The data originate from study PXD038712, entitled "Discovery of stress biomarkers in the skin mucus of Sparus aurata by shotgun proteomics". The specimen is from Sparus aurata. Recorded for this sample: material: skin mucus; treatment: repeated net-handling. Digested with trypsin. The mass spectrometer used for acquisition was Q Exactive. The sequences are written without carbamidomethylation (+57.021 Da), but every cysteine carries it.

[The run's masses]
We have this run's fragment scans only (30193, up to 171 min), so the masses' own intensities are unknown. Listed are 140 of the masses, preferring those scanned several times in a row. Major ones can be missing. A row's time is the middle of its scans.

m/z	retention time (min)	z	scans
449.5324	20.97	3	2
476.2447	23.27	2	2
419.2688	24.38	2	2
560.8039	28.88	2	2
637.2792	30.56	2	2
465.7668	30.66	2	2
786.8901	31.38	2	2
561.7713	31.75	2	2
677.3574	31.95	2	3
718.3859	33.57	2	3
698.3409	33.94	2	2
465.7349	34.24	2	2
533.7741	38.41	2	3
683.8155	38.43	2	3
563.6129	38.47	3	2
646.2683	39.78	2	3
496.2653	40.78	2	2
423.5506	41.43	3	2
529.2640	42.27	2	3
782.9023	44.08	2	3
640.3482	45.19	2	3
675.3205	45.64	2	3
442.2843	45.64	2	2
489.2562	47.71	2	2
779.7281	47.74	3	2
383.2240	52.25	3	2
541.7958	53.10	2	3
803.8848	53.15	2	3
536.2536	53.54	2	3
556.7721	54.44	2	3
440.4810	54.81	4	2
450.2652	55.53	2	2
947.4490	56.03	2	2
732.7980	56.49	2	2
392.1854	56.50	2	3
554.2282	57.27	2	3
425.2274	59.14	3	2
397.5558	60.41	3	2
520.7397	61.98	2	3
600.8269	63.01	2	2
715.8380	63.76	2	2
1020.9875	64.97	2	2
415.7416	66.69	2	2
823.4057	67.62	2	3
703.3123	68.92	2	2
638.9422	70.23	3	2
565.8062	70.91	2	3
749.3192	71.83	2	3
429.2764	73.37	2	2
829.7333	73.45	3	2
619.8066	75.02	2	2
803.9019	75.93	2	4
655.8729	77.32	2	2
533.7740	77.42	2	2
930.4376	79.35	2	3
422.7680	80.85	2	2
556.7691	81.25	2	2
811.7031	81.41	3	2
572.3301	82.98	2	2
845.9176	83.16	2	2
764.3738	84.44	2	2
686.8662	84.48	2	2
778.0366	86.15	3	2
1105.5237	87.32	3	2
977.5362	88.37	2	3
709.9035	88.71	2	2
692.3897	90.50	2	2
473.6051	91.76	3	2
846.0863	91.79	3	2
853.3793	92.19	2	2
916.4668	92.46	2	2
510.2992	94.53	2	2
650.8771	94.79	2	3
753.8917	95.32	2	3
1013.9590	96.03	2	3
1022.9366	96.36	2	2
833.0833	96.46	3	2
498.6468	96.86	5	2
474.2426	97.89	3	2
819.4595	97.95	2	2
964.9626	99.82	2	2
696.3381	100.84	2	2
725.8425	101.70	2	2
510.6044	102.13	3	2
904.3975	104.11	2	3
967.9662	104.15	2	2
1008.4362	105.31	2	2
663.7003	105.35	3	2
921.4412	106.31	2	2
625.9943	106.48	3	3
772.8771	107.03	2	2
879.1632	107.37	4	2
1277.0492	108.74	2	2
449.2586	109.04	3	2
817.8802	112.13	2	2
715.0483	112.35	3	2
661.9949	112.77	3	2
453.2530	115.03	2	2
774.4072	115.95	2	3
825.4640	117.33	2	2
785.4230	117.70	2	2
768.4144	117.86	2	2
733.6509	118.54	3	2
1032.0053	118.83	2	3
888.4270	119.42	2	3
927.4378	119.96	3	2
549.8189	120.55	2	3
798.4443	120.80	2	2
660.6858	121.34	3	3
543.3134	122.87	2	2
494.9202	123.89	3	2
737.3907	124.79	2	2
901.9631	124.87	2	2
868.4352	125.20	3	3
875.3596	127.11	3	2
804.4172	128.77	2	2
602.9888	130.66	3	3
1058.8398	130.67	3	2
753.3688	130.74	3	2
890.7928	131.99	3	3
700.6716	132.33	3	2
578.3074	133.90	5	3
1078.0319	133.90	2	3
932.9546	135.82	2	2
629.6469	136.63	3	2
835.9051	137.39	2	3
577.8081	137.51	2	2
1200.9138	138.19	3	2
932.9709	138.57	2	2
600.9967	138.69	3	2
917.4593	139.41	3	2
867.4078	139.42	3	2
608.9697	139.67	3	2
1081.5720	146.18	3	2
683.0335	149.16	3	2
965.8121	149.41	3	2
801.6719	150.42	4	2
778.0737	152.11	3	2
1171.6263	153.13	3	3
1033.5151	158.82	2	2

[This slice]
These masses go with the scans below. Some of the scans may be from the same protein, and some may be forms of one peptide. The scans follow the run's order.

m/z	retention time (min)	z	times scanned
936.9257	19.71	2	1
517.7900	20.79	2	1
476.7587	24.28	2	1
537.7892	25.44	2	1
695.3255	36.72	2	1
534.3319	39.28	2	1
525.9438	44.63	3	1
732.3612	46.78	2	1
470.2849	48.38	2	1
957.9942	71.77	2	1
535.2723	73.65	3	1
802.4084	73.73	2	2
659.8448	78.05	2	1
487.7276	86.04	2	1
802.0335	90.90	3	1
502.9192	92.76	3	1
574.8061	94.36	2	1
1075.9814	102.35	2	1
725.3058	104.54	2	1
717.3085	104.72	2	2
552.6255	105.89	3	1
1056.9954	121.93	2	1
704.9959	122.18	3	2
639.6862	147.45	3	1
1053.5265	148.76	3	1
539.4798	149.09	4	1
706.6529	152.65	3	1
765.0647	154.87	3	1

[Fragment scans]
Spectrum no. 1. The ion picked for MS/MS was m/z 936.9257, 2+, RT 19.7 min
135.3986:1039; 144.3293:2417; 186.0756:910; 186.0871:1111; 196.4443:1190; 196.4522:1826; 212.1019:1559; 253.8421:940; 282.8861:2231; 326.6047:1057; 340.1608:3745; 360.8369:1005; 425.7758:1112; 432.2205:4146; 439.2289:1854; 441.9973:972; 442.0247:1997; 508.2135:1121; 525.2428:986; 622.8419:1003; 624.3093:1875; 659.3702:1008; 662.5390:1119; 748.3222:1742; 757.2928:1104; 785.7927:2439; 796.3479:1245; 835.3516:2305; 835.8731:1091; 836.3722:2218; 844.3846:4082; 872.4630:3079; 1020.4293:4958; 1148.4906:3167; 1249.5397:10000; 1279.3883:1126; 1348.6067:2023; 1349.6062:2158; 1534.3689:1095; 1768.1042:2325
Identified fragments: b2 (186.0871), PN internal (212.1019), PNQ internal (340.1608), y4 (432.2205), PNQV internal (439.2289), b5-NH3 (508.2135), b5 (525.2428), b6 (624.3093), y7 (748.3222), y8 (835.3516), y16-NH3(2+) (835.8731), y16(2+) (844.3846), y10 (1020.4293), y11 (1148.4906), y12 (1249.5397), y13 (1348.6067), y13 13C (1349.6062)
Putative peptide: NAPNQVTQGQSSNDGAER
Match confidence: fairly high
From: Mucin-5AC-like (LOC115574765, A0A671YMJ9)

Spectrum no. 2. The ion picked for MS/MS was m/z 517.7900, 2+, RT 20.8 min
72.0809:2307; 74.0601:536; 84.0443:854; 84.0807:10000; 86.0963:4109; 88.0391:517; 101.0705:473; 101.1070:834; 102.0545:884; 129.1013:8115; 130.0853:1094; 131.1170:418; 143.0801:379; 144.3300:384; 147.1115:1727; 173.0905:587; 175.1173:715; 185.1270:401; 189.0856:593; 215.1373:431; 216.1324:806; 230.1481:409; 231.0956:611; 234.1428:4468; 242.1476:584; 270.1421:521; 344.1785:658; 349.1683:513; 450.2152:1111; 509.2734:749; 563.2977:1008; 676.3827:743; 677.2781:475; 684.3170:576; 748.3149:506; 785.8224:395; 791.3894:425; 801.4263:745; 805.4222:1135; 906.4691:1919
Identified fragments: immonium T (74.0601), immonium E-H2O (84.0443), immonium K-NH3 (84.0807), immonium L/I (86.0963), immonium D (88.0391), a1 (101.1070), immonium E (102.0545), y1-H2O (129.1013), y1-NH3 (130.0853), y1 (147.1115), y2-H2O (216.1324), b2 (230.1481), y2 (234.1428), TEI internal (344.1785), y3 (349.1683), y4 (450.2152), parent-NH3(2+) (509.2734), y5 (563.2977), y6 (676.3827), b7 (801.4263), y7 (805.4222), y8 (906.4691)
Putative peptide: KTEIITDSK
Match confidence: high
From: Tyrosine 3-monooxygenase/tryptophan 5-monooxygenase activation protein, beta polypeptide like (LOC115567184, A0A671V5M6)

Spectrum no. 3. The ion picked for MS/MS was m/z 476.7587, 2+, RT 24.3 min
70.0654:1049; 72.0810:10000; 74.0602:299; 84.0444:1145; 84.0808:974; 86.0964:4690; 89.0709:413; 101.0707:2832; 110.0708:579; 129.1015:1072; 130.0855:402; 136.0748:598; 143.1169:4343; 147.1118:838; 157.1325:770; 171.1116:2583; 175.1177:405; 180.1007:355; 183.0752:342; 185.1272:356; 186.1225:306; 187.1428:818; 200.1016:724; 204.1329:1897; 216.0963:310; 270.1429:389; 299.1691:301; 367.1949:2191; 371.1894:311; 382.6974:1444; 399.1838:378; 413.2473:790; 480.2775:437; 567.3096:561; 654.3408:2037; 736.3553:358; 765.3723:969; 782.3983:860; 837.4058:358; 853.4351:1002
Identified fragments: immonium V (72.0810), immonium Q-NH3 (84.0444), immonium K-NH3 (84.0808), immonium L/I (86.0964), immonium Q (101.0707), y1-H2O (129.1015), y1-NH3 (130.0855), immonium Y (136.0748), a2 (143.1169), y1 (147.1118), b2 (171.1116), y2-H2O (186.1225), AQ internal (200.1016), y2 (204.1329), QS internal (216.0963), b3 (299.1691), y3 (367.1949), y7-H2O(2+) (382.6974), y4 (480.2775), y5 (567.3096), y6 (654.3408), y7-NH3 (765.3723), y7 (782.3983), y8 (853.4351)
Putative peptide: VAQSSLYGK
Match confidence: high
From: F5/8 type C domain-containing protein (A0A671TNG7)

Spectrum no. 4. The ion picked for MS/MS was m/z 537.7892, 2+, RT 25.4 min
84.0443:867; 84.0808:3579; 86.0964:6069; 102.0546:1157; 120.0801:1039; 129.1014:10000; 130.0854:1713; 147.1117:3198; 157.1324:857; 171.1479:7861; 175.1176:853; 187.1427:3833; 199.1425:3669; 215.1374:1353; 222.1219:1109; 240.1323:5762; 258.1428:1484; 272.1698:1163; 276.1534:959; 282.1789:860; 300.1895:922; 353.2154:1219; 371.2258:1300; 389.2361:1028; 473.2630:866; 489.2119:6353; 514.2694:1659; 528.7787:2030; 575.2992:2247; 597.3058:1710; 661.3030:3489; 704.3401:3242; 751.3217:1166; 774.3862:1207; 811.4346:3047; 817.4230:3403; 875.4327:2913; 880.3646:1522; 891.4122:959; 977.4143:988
Identified fragments: immonium E-H2O (84.0443), immonium K-NH3 (84.0808), immonium L/I (86.0964), a1 (102.0546), y1-H2O (129.1014), y1-NH3 (130.0854), y1 (147.1117), b2-H2O (240.1323), b2 (258.1428), y2 (276.1534), b3-H2O (353.2154), b3 (371.2258), y3 (389.2361), y8(2+) (473.2630), parent-H2O(2+) (528.7787), y5 (575.2992), y6 (704.3401), y7 (817.4230)
Putative peptide: EKIEGELEK
Match confidence: high
From: Tyrosine 3-monooxygenase/tryptophan 5-monooxygenase activation protein, beta polypeptide like (LOC115567184, A0A671V5M6)

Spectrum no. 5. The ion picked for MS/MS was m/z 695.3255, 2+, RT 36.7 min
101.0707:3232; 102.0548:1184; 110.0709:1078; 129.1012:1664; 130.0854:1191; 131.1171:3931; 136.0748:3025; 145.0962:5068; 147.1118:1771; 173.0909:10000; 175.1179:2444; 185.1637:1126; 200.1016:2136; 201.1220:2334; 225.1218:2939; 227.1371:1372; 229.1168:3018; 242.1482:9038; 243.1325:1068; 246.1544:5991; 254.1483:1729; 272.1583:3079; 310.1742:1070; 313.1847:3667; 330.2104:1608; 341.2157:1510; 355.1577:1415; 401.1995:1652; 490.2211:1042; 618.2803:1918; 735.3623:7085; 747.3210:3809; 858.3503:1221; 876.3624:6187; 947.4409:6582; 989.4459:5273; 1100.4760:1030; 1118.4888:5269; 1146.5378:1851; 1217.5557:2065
Identified fragments: immonium Q (101.0707), immonium E (102.0548), a2 (145.0962), b2 (173.0909), y1 (175.1179), VE-CO internal (201.1220), EL-H2O internal (225.1218), VE internal (229.1168), EL internal (243.1325), y2 (246.1544), b3-H2O (254.1483), b3 (272.1583), b4 (401.1995), y4 (490.2211), y5 (618.2803), y6 (747.3210), y7-H2O (858.3503), y7 (876.3624), y8 (989.4459), y9-H2O (1100.4760), y9 (1118.4888), y10 (1217.5557)
Putative peptide: TAVELEEQEDAR
Match confidence: high
From: Pre-mRNA-processing factor 6 (PRPF6, A0A671WGW6)
Likely interfering peptide: IQAQPDPEQAYK (2+), giving y1 (147.1118), b2 (242.1482), y2 (310.1742), b3 (313.1847), y6 (735.3623), y8 (947.4409), y10 (1146.5378)

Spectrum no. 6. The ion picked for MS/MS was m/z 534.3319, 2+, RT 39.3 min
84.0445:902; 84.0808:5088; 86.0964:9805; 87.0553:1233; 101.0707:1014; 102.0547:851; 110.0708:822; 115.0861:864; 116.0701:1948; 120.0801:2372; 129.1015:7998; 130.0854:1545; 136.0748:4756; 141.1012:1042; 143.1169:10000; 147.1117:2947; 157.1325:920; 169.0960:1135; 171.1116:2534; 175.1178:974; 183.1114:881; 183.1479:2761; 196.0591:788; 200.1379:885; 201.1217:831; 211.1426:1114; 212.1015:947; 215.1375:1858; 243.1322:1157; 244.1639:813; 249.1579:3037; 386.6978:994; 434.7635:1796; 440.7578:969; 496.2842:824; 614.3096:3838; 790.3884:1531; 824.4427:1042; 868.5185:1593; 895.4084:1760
Identified fragments: immonium K-NH3 (84.0808), immonium L/I (86.0964), immonium N (87.0553), y1-H2O (129.1015), y1-NH3 (130.0854), y1 (147.1117), b2-NH3 (183.1114), b2 (200.1379), y2-NH3 (201.1217), y8(2+) (434.7635), y8 (868.5185)
Putative peptide: KAPNVINIAK
Match confidence: low
From: F5/8 type C domain-containing protein (A0A671TNG7), if the peptide is right

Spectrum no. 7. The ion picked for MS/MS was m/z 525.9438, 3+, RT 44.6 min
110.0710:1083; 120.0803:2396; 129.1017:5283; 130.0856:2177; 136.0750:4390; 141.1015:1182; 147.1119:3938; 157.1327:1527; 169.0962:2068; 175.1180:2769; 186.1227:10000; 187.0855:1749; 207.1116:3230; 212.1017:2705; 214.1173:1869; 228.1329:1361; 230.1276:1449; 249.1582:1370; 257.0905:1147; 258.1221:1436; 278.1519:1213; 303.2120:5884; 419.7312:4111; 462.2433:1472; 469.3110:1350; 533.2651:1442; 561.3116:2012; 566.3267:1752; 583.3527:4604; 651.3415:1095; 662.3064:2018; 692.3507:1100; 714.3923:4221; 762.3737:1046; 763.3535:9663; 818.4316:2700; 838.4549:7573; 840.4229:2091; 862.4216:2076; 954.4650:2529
Identified fragments: b2-NH3 (169.0962), y1 (175.1180), b2 (186.1227), IN internal (228.1329), y2 (303.2120), b5 (469.3110), y4 (533.2651), b6-NH3 (566.3267), b6 (583.3527), y5 (662.3064), b13-H2O(2+) (692.3507), b7 (714.3923), y6 (763.3535), y7 (862.4216)
Putative peptide: KGVAINMVTEDDKR
Match confidence: high
From: RNA helicase (LOC115589498, A0A671XKQ0)

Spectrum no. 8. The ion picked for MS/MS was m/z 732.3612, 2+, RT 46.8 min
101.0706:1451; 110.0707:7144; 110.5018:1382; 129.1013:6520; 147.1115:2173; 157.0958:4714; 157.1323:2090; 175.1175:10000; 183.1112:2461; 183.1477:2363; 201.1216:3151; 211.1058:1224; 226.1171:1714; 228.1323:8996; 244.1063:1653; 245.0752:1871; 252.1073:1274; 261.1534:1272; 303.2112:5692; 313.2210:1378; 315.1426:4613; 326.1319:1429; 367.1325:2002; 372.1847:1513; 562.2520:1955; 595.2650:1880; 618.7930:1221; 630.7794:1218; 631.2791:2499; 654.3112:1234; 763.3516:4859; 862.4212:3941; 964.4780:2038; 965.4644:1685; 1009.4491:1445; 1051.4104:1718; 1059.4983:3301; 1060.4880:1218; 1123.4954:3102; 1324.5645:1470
Relative to scan 7, this peptide measures about 112.10 Da lighter. Recurring here: scan 7's y1, y2, y6 and y7.
Identified fragments: a2 (129.1013), b2 (157.0958), y1 (175.1175), VT-H2O internal (183.1112), VT internal (201.1216), b3 (228.1323), ED internal (245.0752), y2 (303.2112), y9(2+) (562.2520), y10(2+) (618.7930), y11(2+) (654.3112), y6 (763.3516), y7 (862.4212), y8 (1009.4491), y9-CH4SO (1059.4983), y9 (1123.4954)
Putative peptide: GVAINM[+15.9949]VTEDDKR
Match confidence: high
From: RNA helicase (LOC115589498, A0A671XKQ0)

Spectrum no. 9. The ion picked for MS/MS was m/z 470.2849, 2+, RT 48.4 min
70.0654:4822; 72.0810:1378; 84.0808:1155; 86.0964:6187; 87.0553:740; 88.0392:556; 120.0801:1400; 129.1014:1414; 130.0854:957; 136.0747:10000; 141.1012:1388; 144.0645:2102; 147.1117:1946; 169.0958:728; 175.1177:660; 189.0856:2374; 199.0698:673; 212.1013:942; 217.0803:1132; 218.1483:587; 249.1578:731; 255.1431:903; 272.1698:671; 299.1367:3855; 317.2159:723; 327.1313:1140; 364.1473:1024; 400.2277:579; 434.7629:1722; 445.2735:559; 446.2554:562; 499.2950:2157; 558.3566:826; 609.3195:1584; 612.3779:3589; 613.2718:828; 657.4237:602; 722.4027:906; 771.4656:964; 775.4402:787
Identified fragments: immonium P (70.0654), immonium V (72.0810), immonium K-NH3 (84.0808), immonium L/I (86.0964), immonium N (87.0553), y1-H2O (129.1014), y1-NH3 (130.0854), a2 (141.1012), y1 (147.1117), b2 (169.0958), y2 (218.1483), a3 (255.1431), y8(2+) (434.7629), y4 (445.2735), y5 (558.3566), y6 (657.4237), y7 (771.4656), b8-H2O (775.4402)
Putative peptide: APNVINIAK
Match confidence: high
From: F5/8 type C domain-containing protein (A0A671TNG7)

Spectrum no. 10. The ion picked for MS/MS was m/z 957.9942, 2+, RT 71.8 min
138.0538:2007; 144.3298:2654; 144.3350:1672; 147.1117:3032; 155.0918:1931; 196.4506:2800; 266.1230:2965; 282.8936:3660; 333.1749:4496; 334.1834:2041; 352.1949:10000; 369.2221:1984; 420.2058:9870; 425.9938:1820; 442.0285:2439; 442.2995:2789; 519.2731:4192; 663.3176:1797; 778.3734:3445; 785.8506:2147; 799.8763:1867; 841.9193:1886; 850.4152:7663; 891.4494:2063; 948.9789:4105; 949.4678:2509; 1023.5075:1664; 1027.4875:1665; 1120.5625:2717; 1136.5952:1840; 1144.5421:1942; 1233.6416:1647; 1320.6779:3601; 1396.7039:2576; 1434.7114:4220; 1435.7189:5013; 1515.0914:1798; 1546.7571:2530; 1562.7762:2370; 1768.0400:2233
Identified fragments: no ion series assigned
Putative peptide: no reliable match

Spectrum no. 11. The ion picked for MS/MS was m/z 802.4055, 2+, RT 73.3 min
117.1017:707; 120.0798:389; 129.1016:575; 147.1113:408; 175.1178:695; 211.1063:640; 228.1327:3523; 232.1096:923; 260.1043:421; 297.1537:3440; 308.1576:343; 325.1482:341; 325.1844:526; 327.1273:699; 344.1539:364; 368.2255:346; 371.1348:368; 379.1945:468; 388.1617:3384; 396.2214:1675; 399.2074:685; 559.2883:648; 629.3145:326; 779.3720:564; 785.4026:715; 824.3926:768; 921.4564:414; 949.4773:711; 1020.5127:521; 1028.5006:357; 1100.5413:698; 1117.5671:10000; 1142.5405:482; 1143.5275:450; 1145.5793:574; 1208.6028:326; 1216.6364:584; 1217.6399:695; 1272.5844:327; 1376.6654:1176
Identified fragments: immonium F (120.0798), y1 (175.1178), b2-NH3 (211.1063), b2 (228.1327), CV-CO internal (232.1096), CV internal (260.1043), VPAG internal (325.1844), b3-NH3 (371.1348), b3 (388.1617), y10(2+) (559.2883), y6 (779.3720), b9-H2O (921.4564), y8 (949.4773), y9 (1020.5127), y10-NH3 (1100.5413), y10 (1117.5671), y11 (1216.6364), y11 13C (1217.6399), y12 (1376.6654)
Putative peptide: VQCVPAGLNTFQNR
Match confidence: high
From: Myg1 exonuclease (MYG1, A0A671Y9K1)
Likely interfering peptide: MAQENGWGVMVSHR (2+), giving y3 (399.2074), y5 (629.3145), y7 (785.4026), y9 (1028.5006), y10 (1142.5405)

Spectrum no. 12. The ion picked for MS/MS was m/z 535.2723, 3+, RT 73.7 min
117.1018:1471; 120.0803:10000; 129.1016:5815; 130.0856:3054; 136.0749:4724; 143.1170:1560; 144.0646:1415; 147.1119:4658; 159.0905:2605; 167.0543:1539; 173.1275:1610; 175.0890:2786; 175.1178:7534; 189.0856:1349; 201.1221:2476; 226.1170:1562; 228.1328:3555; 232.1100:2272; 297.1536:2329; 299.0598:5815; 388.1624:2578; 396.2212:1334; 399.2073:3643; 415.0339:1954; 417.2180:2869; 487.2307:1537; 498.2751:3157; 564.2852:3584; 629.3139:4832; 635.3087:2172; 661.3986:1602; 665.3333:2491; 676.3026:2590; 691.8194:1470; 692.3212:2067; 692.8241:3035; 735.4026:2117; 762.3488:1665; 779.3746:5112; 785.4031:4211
The same neutral mass as scan 11, in a different charge state and at about the same time. The peaks in common include that scan's b2, b3, y1 and y6.
Identified fragments: immonium F (120.0803), y1 (175.1178), PAG internal (226.1170), b2 (228.1328), b3 (388.1624), y3 (417.2180), b4 (487.2307), y4 (564.2852), y5 (665.3333), y6-NH3 (762.3488), y6 (779.3746)
Putative peptide: VQCVPAGLNTFQNR
Match confidence: high
From: Myg1 exonuclease (MYG1, A0A671Y9K1)
Likely interfering peptide: MAQENGWGVMVSHR (3+), giving y3 (399.2073), y4 (498.2751), y5 (629.3139), y7 (785.4031)

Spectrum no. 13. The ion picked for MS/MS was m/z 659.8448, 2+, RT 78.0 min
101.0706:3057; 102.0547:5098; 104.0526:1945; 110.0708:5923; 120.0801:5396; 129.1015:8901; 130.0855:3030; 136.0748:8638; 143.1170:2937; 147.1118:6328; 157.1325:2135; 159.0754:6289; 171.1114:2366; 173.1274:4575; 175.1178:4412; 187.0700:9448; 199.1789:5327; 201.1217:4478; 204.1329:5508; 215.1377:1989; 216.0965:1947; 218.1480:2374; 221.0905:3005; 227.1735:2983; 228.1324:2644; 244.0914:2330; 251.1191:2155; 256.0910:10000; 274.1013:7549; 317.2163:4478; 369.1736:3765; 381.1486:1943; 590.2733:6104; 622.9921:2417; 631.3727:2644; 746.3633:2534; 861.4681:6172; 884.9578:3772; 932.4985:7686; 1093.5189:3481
Identified fragments: immonium E (102.0547), y1-H2O (129.1015), y1-NH3 (130.0855), LG-CO internal (143.1170), y1 (147.1118), a2 (159.0754), LG internal (171.1114), SL-CO internal (173.1274), b2 (187.0700), IL-CO internal (199.1789), SL internal (201.1217), y2 (204.1329), IL internal (227.1735), NI internal (228.1324), b3-H2O (256.0910), b3 (274.1013), y3 (317.2163), b4-H2O (369.1736), y6 (631.3727), y8 (861.4681), y9 (932.4985)
Putative peptide: DASLATESNILGK
Match confidence: high
From: Eukaryotic translation initiation factor 4E family member 3 (EIF4E3, A0A671XNK0)

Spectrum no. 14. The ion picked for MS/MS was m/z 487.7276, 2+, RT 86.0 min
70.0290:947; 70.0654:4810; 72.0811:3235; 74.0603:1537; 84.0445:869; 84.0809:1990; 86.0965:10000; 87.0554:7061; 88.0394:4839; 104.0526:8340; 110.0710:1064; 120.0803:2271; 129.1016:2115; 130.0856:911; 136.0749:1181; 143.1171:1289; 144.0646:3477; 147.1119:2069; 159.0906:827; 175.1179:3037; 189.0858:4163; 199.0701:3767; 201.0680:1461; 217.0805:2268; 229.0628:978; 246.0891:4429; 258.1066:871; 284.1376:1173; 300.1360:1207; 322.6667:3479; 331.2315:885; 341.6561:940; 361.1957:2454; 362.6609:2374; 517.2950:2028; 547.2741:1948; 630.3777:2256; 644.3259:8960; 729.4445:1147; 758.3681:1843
Identified fragments: immonium P (70.0654), immonium T (74.0603), immonium N (87.0554), a1 (88.0394), immonium W (159.0906), y1 (175.1179), a2 (189.0858), b2-H2O (199.0701), b2 (217.0805), y4(2+) (322.6667), y2 (361.1957), y3 (547.2741), y4 (644.3259), y5 (758.3681)
Putative peptide: DTNPWWR
Match confidence: high
From: F5/8 type C domain-containing protein (A0A671TNG7)

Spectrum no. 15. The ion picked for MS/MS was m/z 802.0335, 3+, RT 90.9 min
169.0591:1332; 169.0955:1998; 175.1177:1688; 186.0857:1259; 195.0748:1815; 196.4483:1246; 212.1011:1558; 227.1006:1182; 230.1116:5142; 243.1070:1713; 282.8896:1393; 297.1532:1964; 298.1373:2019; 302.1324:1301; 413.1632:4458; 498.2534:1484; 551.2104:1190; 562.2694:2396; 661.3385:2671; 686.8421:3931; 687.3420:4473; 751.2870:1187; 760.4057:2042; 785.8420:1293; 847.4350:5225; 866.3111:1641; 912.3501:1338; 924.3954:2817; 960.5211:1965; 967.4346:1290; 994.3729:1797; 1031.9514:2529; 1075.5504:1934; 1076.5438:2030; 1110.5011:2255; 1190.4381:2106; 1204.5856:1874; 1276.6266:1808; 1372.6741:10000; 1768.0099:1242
Identified fragments: b2-NH3 (169.0591), b2 (186.0857), b3 (243.1070), y4 (551.2104), y6 (751.2870), y7 (866.3111), y15(2+) (967.4346), y8 (994.3729), y16(2+) (1031.9514)
Putative peptide: ANGVEINREQWIQDAEECDK
Match confidence: fairly high
From: Pre-mRNA-processing factor 6 (PRPF6, A0A671WGW6)
Likely interfering peptide: TQPAEDISVVSWNR (2+), giving y1 (175.1177), b2 (230.1116), y4 (562.2694), y5 (661.3385), y6 (760.4057), y7 (847.4350), y8 (960.5211), y9 (1075.5504), y10 (1204.5856), y12 (1372.6741)

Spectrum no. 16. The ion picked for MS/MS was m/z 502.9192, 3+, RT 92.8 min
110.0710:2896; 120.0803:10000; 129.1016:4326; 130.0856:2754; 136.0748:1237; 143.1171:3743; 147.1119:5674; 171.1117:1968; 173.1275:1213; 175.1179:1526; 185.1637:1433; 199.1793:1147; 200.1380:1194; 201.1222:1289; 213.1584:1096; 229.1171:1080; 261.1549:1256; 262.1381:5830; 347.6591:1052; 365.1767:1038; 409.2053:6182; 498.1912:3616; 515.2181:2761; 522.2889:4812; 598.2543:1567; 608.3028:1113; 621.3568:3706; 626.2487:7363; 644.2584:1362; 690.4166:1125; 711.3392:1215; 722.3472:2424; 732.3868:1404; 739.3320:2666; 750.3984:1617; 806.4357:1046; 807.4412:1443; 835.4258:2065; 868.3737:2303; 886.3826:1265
Identified fragments: immonium F (120.0803), y1-H2O (129.1016), y1-NH3 (130.0856), y1 (147.1119), VL-CO internal (185.1637), EV-CO internal (201.1222), VL internal (213.1584), EV internal (229.1171), y2 (262.1381), y3 (409.2053), b4-H2O (498.1912), DDRQ internal (515.2181), y4 (522.2889), y5 (621.3568), b5-H2O (626.2487), b5 (644.2584), y6-H2O (732.3868), b6-H2O (739.3320), y6 (750.3984), b7-H2O (868.3737), b7 (886.3826)
Putative peptide: EDDRQLEVLFDK
Match confidence: high
From: Myg1 exonuclease (MYG1, A0A671Y9K1)
Likely interfering peptide: GLLNEAFGGK (2+), giving b2 (171.1117), y3 (261.1549), y6 (608.3028), y7 (722.3472), y8 (835.4258)

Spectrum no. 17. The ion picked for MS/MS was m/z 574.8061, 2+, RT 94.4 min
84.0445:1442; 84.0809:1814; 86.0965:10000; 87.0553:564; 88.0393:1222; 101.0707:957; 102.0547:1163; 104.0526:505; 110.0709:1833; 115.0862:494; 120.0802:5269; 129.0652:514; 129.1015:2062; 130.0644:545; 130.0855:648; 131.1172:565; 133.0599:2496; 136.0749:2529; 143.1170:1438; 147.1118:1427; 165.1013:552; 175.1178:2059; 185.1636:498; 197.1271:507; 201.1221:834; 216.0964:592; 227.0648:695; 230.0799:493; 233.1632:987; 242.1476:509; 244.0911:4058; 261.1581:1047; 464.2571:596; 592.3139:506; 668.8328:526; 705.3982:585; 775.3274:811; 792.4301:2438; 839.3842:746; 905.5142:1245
Identified fragments: immonium Q-NH3 (84.0445), immonium L/I (86.0965), a1 (88.0393), immonium Q (101.0707), immonium F (120.0802), y1 (175.1178), IS internal (201.1221), a2 (216.0964), b2-NH3 (227.0648), QI internal (242.1476), b2 (244.0911), y4 (464.2571), y5 (592.3139), y6 (705.3982), y7 (792.4301), y8 (905.5142)
Putative peptide: DQISLQAFAR
Match confidence: high
From: 1-phosphatidylinositol 4,5-bisphosphate phosphodiesterase (PLCB3, A0A671Z142)

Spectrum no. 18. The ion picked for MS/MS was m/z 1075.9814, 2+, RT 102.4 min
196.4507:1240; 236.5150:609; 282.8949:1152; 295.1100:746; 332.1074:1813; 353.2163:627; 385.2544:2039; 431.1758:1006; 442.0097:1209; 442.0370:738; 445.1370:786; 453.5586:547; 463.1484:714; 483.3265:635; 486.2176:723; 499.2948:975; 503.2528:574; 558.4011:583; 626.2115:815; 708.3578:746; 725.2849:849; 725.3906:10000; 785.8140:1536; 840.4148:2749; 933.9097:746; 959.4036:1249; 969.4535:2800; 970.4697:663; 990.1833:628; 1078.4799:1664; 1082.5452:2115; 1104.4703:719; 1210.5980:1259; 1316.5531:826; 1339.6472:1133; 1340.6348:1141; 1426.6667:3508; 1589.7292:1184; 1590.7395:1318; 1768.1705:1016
Identified fragments: MY internal (295.1100), TDD internal (332.1074), y3 (385.2544), b4 (431.1758), TDDM internal (463.1484), QLED internal (486.2176), y4 (499.2948), y6-NH3 (708.3578), b6 (725.2849), y6 (725.3906), y7 (840.4148), y8 (969.4535), y9 (1082.5452), y10 (1210.5980), y11 (1339.6472), y12 (1426.6667), y13 (1589.7292), y13 13C (1590.7395)
Putative peptide: VTDDMYSEQLEDPENPLR
Match confidence: high
From: Glutamine rich 1 (QRICH1, A0A671WX88)

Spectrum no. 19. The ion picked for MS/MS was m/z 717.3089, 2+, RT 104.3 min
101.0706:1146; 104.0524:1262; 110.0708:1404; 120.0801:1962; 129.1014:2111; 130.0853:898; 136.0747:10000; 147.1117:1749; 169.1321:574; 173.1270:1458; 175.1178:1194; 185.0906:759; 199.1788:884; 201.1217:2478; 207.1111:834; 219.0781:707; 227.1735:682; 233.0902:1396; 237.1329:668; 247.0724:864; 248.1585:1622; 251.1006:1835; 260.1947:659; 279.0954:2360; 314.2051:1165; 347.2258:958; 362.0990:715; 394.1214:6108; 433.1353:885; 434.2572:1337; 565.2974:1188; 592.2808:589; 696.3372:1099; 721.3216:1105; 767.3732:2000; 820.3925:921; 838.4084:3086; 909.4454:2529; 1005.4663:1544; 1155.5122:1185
Identified fragments: immonium M (104.0524), y1-H2O (129.1014), y1-NH3 (130.0853), immonium Y (136.0747), y1 (147.1117), VT-CO internal (173.1270), VT internal (201.1217), MS internal (219.0781), DM internal (247.0724), y2 (248.1585), a2 (251.1006), b2 (279.0954), y3 (347.2258), DDM internal (362.0990), b3 (394.1214), DDMA internal (433.1353), y4 (434.2572), y5 (565.2974), y6 (696.3372), y7 (767.3732), y8-H2O (820.3925), y8 (838.4084), y9 (909.4454), y11 (1155.5122)
Putative peptide: YDDMAAAMMSVTK
Match confidence: high
From: Tyrosine 3-monooxygenase/tryptophan 5-monooxygenase activation protein, beta polypeptide like (LOC115567184, A0A671V5M6)

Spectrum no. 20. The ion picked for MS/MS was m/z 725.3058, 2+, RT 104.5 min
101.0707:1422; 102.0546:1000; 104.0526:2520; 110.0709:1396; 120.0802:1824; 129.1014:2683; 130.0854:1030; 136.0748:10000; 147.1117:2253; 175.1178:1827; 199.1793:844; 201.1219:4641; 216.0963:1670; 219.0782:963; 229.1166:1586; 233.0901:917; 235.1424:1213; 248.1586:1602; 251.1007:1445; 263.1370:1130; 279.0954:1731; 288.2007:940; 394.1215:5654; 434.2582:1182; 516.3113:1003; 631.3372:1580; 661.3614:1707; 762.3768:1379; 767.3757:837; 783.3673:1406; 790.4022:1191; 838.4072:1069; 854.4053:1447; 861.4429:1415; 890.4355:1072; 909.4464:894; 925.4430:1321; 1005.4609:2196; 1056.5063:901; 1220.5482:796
Identified fragments: immonium M (104.0526), y1-H2O (129.1014), y1-NH3 (130.0854), immonium Y (136.0748), y1 (147.1117), VT internal (201.1219), AM[+15.9949] internal (219.0782), y2 (248.1586), a2 (251.1007), b2 (279.0954), b3 (394.1215), y4 (434.2582), y7 (783.3673), y8-CH4SO (790.4022), y8 (854.4053), y9-CH4SO (861.4429), y9 (925.4430)
Putative peptide: YDDMAAAM[+15.9949]MSVTK
Match confidence: low
Runners-up: YDDMAAAMM[+15.9949]SVTK (low); YDDM[+15.9949]AAAMMSVTK (very low)
Same sequence; the site is what is uncertain.
From: Tyrosine 3-monooxygenase/tryptophan 5-monooxygenase activation protein, beta polypeptide like (LOC115567184, A0A671V5M6)
Likely interfering peptide: DLSQDQMDDILR (2+), giving y1 (175.1178), b2 (229.1166), y2 (288.2007), y4 (516.3113), y5 (631.3372), y6 (762.3768), y7 (890.4355), y8 (1005.4609), y10 (1220.5482)

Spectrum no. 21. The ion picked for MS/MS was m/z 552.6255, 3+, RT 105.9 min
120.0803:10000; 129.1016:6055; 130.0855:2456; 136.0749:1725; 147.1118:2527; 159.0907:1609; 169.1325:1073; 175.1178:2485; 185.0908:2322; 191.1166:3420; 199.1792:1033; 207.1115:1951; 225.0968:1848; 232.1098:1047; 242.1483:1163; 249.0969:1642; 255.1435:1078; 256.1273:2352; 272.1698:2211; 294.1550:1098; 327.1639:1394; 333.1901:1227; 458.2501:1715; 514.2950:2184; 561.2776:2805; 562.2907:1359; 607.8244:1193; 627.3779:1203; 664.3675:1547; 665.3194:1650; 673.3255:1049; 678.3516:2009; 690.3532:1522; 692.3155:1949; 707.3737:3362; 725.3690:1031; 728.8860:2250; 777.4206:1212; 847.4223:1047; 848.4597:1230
Identified fragments: immonium F (120.0803), y1-H2O (129.1016), y1-NH3 (130.0855), y1 (147.1118), immonium W (159.0907), a2 (191.1166), y2 (333.1901), y4 (562.2907), y5-NH3 (673.3255), y5 (690.3532), b6 (725.3690)
Putative peptide: AFQHLQQLQQTWK
Match confidence: fairly high
From: Geranylgeranyl transferase type-1 subunit beta (CCDC112, A0A671UL71)

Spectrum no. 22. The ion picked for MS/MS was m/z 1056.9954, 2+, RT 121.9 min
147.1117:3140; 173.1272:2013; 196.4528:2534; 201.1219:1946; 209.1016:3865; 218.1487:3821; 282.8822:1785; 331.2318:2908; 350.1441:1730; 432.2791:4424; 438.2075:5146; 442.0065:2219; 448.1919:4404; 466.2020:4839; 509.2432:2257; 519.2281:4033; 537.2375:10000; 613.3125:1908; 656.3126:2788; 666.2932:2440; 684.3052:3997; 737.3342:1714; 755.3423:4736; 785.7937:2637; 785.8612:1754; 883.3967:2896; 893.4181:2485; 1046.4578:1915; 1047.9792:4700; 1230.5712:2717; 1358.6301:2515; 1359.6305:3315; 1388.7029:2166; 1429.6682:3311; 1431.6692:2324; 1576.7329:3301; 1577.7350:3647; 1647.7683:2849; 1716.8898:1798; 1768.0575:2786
Identified fragments: y1 (147.1117), y2-NH3 (201.1219), AH internal (209.1016), y2 (218.1487), y3 (331.2318), y4 (432.2791), a5 (438.2075), b5-H2O (448.1919), b5 (466.2020), a6 (509.2432), b6-H2O (519.2281), b6 (537.2375), a7 (656.3126), b7-H2O (666.2932), b7 (684.3052), b8-H2O (737.3342), b8 (755.3423), b9 (883.3967), b10 (1046.4578), parent-H2O(2+) (1047.9792), y10 (1230.5712), y11 (1358.6301), y11 13C (1359.6305), y12 (1429.6682), y13 (1576.7329), y13 13C (1577.7350), y14 (1647.7683)
Putative peptide: EGAAHAFAQYNMDQFTLAK
Match confidence: high
From: F-actin-capping protein subunit alpha (capza1a, A0A671TI53)

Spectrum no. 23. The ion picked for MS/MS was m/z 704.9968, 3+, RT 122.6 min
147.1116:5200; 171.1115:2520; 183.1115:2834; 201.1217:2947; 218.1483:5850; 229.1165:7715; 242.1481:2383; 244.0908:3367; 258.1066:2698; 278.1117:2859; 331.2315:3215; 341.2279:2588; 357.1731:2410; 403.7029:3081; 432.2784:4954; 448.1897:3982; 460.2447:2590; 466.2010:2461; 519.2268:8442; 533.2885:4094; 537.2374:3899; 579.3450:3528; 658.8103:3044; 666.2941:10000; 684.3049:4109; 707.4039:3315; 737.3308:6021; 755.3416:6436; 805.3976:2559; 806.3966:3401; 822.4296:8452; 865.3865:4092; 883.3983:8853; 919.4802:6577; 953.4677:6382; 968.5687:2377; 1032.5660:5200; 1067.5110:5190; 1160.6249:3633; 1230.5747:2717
Same neutral mass as scan 22, at another charge. Shared peaks include scan 22's b7, b8, b9, y1, y2, y3, y4 and y10.
Identified fragments: y1 (147.1116), y2-NH3 (201.1217), y2 (218.1483), DQ internal (244.0908), b3 (258.1066), YN internal (278.1117), y3 (331.2315), y4 (432.2784), b5-H2O (448.1897), b5 (466.2010), b6-H2O (519.2268), b6 (537.2374), y5 (579.3450), b7-H2O (666.2941), b7 (684.3049), y6 (707.4039), b8-H2O (737.3308), b8 (755.3416), y7-NH3 (805.3976), y7 (822.4296), b9-H2O (865.3865), b9 (883.3983), y8 (953.4677), y9 (1067.5110), y10 (1230.5747)
Putative peptide: EGAAHAFAQYNMDQFTLAK
Match confidence: high
From: F-actin-capping protein subunit alpha (capza1a, A0A671TI53)

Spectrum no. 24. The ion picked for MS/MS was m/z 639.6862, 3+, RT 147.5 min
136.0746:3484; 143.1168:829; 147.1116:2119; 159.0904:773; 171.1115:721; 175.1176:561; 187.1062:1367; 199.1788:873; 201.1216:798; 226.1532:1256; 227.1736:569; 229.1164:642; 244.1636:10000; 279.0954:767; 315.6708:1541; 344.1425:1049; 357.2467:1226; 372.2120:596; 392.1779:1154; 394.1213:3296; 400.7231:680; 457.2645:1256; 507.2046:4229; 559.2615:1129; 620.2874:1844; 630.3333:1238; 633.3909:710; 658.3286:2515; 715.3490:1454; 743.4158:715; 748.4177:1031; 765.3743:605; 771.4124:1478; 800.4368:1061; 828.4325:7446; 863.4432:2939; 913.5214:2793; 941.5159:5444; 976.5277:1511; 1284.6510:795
Identified fragments: immonium Y (136.0746), LG-CO internal (143.1168), y1 (147.1116), LG internal (171.1115), LL-CO internal (199.1788), EV-CO internal (201.1216), y2-H2O (226.1532), LL internal (227.1736), EV internal (229.1164), y2 (244.1636), DY internal (279.0954), LDD internal (344.1425), y3 (357.2467), DYL internal (392.1779), DDY internal (394.1213), LDDY internal (507.2046), b4 (559.2615), a5 (630.3333), y5 (633.3909), b5 (658.3286), b12-H2O(2+) (715.3490), a6 (743.4158), y6 (748.4177), b6 (771.4124), a7 (800.4368), b7 (828.4325), y7 (863.4432), a8 (913.5214), b8 (941.5159), y8 (976.5277), b11 (1284.6510)
Putative peptide: ICREVLGLLDDYLIPK
Match confidence: high
From: Tyrosine 3-monooxygenase/tryptophan 5-monooxygenase activation protein, beta polypeptide like (LOC115567184, A0A671V5M6)

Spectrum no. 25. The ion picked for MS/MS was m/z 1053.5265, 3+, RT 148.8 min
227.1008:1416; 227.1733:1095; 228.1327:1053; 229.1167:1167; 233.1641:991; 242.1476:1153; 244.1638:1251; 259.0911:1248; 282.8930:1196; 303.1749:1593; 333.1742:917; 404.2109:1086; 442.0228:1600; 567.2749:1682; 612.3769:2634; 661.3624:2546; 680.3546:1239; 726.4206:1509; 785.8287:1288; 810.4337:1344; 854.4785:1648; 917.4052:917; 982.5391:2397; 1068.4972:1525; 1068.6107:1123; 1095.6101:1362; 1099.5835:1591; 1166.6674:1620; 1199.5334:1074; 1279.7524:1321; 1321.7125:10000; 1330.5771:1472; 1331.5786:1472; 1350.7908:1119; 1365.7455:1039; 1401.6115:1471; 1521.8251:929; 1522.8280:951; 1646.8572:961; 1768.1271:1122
Identified fragments: PE internal (227.1008), VQ internal (228.1327), b2 (229.1167), LQ internal (242.1476), EE internal (259.0911), y2 (303.1749), y5 (612.3769), y11(2+) (661.3624), y6 (726.4206), y7 (854.4785), y8 (982.5391), y9 (1095.6101), y11 (1321.7125), y13 (1521.8251), y13 13C (1522.8280)
Putative peptide: LDLDNSGSLSVEEFMSLPELQQNPLVQR
Match confidence: fairly high
From: Dynein axonemal assembly factor 10 (DNAAF10, A0A671X4C9)

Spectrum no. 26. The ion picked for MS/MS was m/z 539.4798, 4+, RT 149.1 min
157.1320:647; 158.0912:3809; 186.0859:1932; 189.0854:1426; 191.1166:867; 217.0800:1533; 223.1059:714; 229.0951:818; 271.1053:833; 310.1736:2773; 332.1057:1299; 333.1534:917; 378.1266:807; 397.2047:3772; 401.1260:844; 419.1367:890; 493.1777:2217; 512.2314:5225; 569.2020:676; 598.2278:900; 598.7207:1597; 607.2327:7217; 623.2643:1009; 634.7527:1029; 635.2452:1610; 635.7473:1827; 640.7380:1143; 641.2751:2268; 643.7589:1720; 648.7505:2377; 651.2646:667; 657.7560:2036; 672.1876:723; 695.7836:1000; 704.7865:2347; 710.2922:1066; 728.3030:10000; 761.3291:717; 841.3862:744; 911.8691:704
Identified fragments: a2 (158.0912), b2 (186.0859), DT-CO internal (189.0854), DT internal (217.0800), y2 (310.1736), SED internal (332.1057), b3 (333.1534), FDD internal (378.1266), y3 (397.2047), SEDS internal (419.1367), y4 (512.2314), y5-H2O (623.2643), y5 (641.2751), y12-H2O(2+) (695.7836), y12(2+) (704.7865), y6-H2O (710.2922), y6 (728.3030), y13(2+) (761.3291), y7 (841.3862), y16(2+) (911.8691)
Putative peptide: NAFDDAIAELDTLSEDSYK, carrying a calcium ion in place of two protons (+37.947 Da) at an undetermined site
Match confidence: fairly high
From: Tyrosine 3-monooxygenase/tryptophan 5-monooxygenase activation protein, beta polypeptide like (LOC115567184, A0A671V5M6)

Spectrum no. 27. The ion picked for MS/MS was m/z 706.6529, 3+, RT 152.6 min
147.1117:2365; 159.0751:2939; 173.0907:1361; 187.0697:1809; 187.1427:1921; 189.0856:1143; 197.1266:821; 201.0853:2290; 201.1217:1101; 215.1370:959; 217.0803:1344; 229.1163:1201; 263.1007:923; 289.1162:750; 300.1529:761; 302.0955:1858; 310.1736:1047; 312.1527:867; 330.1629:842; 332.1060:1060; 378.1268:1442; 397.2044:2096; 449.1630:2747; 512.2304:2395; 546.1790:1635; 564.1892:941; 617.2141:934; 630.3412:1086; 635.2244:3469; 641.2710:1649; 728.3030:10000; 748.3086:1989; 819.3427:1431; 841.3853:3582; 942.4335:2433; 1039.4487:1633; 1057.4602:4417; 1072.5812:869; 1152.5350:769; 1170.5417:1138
Relative to scan 26, the neutral mass is about 36.95 Da lighter. Shared peaks include scan 26's y2, y3, y4, y5, y6 and y7.
Identified fragments: y1 (147.1117), a2 (159.0751), AE-CO internal (173.0907), b2 (187.0697), TL-CO internal (187.1427), DT-CO internal (189.0856), TL-H2O internal (197.1266), AE internal (201.0853), LS internal (201.1217), TL internal (215.1370), DT internal (217.0803), LD internal (229.1163), FD internal (263.1007), DAI internal (300.1529), DDA internal (302.0955), y2 (310.1736), LDT-H2O internal (312.1527), LDT internal (330.1629), SED internal (332.1060), FDD internal (378.1268), y3 (397.2044), b4 (449.1630), y4 (512.2304), b5-H2O (546.1790), b5 (564.1892), b6-H2O (617.2141), b6 (635.2244), y5 (641.2710), y6 (728.3030), b7 (748.3086), b8 (819.3427), y7 (841.3853), y8 (942.4335), y9-H2O (1039.4487), y9 (1057.4602), y10-H2O (1152.5350), y10 (1170.5417)
Putative peptide: N[+0.9840]AFDDAIAELDTLSEDSYK
Match confidence: high
From: Tyrosine 3-monooxygenase/tryptophan 5-monooxygenase activation protein, beta polypeptide like (LOC115567184, A0A671V5M6)

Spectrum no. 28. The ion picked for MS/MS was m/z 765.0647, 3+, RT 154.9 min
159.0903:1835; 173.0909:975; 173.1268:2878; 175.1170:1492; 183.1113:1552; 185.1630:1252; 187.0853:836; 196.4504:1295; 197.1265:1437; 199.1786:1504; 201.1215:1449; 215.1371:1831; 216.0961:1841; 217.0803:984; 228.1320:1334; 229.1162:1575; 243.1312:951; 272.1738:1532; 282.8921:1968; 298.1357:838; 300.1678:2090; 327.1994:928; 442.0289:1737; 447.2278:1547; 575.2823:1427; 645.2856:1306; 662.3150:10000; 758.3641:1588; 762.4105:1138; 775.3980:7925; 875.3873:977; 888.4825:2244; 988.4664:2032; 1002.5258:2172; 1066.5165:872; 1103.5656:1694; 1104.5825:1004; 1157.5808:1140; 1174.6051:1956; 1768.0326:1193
Identified fragments: immonium W (159.0903), AT internal (173.0909), LS-CO internal (173.1268), y1 (175.1170), LS-H2O internal (183.1113), TL-H2O internal (197.1265), LS internal (201.1215), TL internal (215.1371), TN internal (216.0961), TD internal (217.0803), NL internal (228.1320), EL internal (243.1312), a2 (272.1738), b2 (300.1678), y4 (447.2278), y5 (575.2823), b5 (645.2856), y6 (662.3150), b6 (758.3641), y7 (775.3980), y8 (888.4825), b8-H2O (988.4664), y9 (1002.5258), y10 (1103.5656), y11-NH3 (1157.5808), y11 (1174.6051)
Putative peptide: IWTDELFTLATNLLSQNASR
Match confidence: high
From: 1-phosphatidylinositol 4,5-bisphosphate phosphodiesterase (PLCB3, A0A671Z142)

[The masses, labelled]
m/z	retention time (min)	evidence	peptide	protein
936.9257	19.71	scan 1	NAPNQVTQGQSSNDGAER	Mucin-5AC-like (A0A671YMJ9)
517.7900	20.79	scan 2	KTEIITDSK	Tyrosine 3-monooxygenase/tryptophan 5-monooxygenase activation protein, beta polypeptide like (A0A671V5M6)
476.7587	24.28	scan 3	VAQSSLYGK	F5/8 type C domain-containing protein (A0A671TNG7)
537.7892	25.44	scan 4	EKIEGELEK	Tyrosine 3-monooxygenase/tryptophan 5-monooxygenase activation protein, beta polypeptide like (A0A671V5M6)
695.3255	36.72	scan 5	TAVELEEQEDAR	PRPF6
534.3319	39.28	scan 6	KAPNVINIAK (uncertain)	F5/8 type C domain-containing protein (A0A671TNG7), if the peptide is right
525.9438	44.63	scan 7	KGVAINMVTEDDKR	RNA helicase (A0A671XKQ0)
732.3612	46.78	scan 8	GVAINM[+15.9949]VTEDDKR	RNA helicase (A0A671XKQ0)
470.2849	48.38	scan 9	APNVINIAK	F5/8 type C domain-containing protein (A0A671TNG7)
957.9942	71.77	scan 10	unknown	-
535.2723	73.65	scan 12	VQCVPAGLNTFQNR	MYG1
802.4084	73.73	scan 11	VQCVPAGLNTFQNR	MYG1
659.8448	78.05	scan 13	DASLATESNILGK	EIF4E3
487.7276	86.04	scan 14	DTNPWWR	F5/8 type C domain-containing protein (A0A671TNG7)
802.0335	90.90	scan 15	ANGVEINREQWIQDAEECDK	PRPF6
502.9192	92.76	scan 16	EDDRQLEVLFDK	MYG1
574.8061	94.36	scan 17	DQISLQAFAR	PLCB3
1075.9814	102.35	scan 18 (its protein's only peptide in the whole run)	VTDDMYSEQLEDPENPLR	QRICH1 (rests on one peptide)
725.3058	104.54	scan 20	YDDMAAAM[+15.9949]MSVTK (site uncertain)	Tyrosine 3-monooxygenase/tryptophan 5-monooxygenase activation protein, beta polypeptide like (A0A671V5M6)
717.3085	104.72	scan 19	YDDMAAAMMSVTK	Tyrosine 3-monooxygenase/tryptophan 5-monooxygenase activation protein, beta polypeptide like (A0A671V5M6)
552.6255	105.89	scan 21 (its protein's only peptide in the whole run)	AFQHLQQLQQTWK	CCDC112 (rests on one peptide)
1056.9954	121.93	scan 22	EGAAHAFAQYNMDQFTLAK	capza1a
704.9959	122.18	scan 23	EGAAHAFAQYNMDQFTLAK	capza1a
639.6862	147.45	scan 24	ICREVLGLLDDYLIPK	Tyrosine 3-monooxygenase/tryptophan 5-monooxygenase activation protein, beta polypeptide like (A0A671V5M6)
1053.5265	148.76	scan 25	LDLDNSGSLSVEEFMSLPELQQNPLVQR	DNAAF10
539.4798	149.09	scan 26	NAFDDAIAELDTLSEDSYK plus a calcium ion in place of two protons (+37.947 Da), site not determined	Tyrosine 3-monooxygenase/tryptophan 5-monooxygenase activation protein, beta polypeptide like (A0A671V5M6)
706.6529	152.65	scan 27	N[+0.9840]AFDDAIAELDTLSEDSYK	Tyrosine 3-monooxygenase/tryptophan 5-monooxygenase activation protein, beta polypeptide like (A0A671V5M6)
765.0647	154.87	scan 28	IWTDELFTLATNLLSQNASR	PLCB3

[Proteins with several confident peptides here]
- Scans 2, 4, 19, 20, 24, 26 and 27: 5 peptides of Tyrosine 3-monooxygenase/tryptophan 5-monooxygenase activation protein, beta polypeptide like (LOC115567184, A0A671V5M6). These scans cover residues 22-34, 88-112, 142-150 and 198-216 of its 248 residues.
- Scans 3, 9 and 14: 3 peptides of F5/8 type C domain-containing protein (A0A671TNG7). These scans cover residues 168-176, 180-188 and 214-220 of its 323 residues. Scan 6 may belong here too.
- Scans 5 and 15: 2 peptides of Pre-mRNA-processing factor 6 (PRPF6, A0A671WGW6). These scans cover residues 437-448 and 524-543 of its 969 residues.
- Scans 7 and 8: 2 peptides of RNA helicase (LOC115589498, A0A671XKQ0). These scans cover residues 367-380 of its 404 residues.
- Scans 11, 12 and 16: 2 peptides of Myg1 exonuclease (MYG1, A0A671Y9K1). These scans cover residues 174-185 and 324-337 of its 399 residues.
- Scans 17 and 28: 2 peptides of 1-phosphatidylinositol 4,5-bisphosphate phosphodiesterase (PLCB3, A0A671Z142). These scans cover residues 132-151 and 291-300 of its 1262 residues.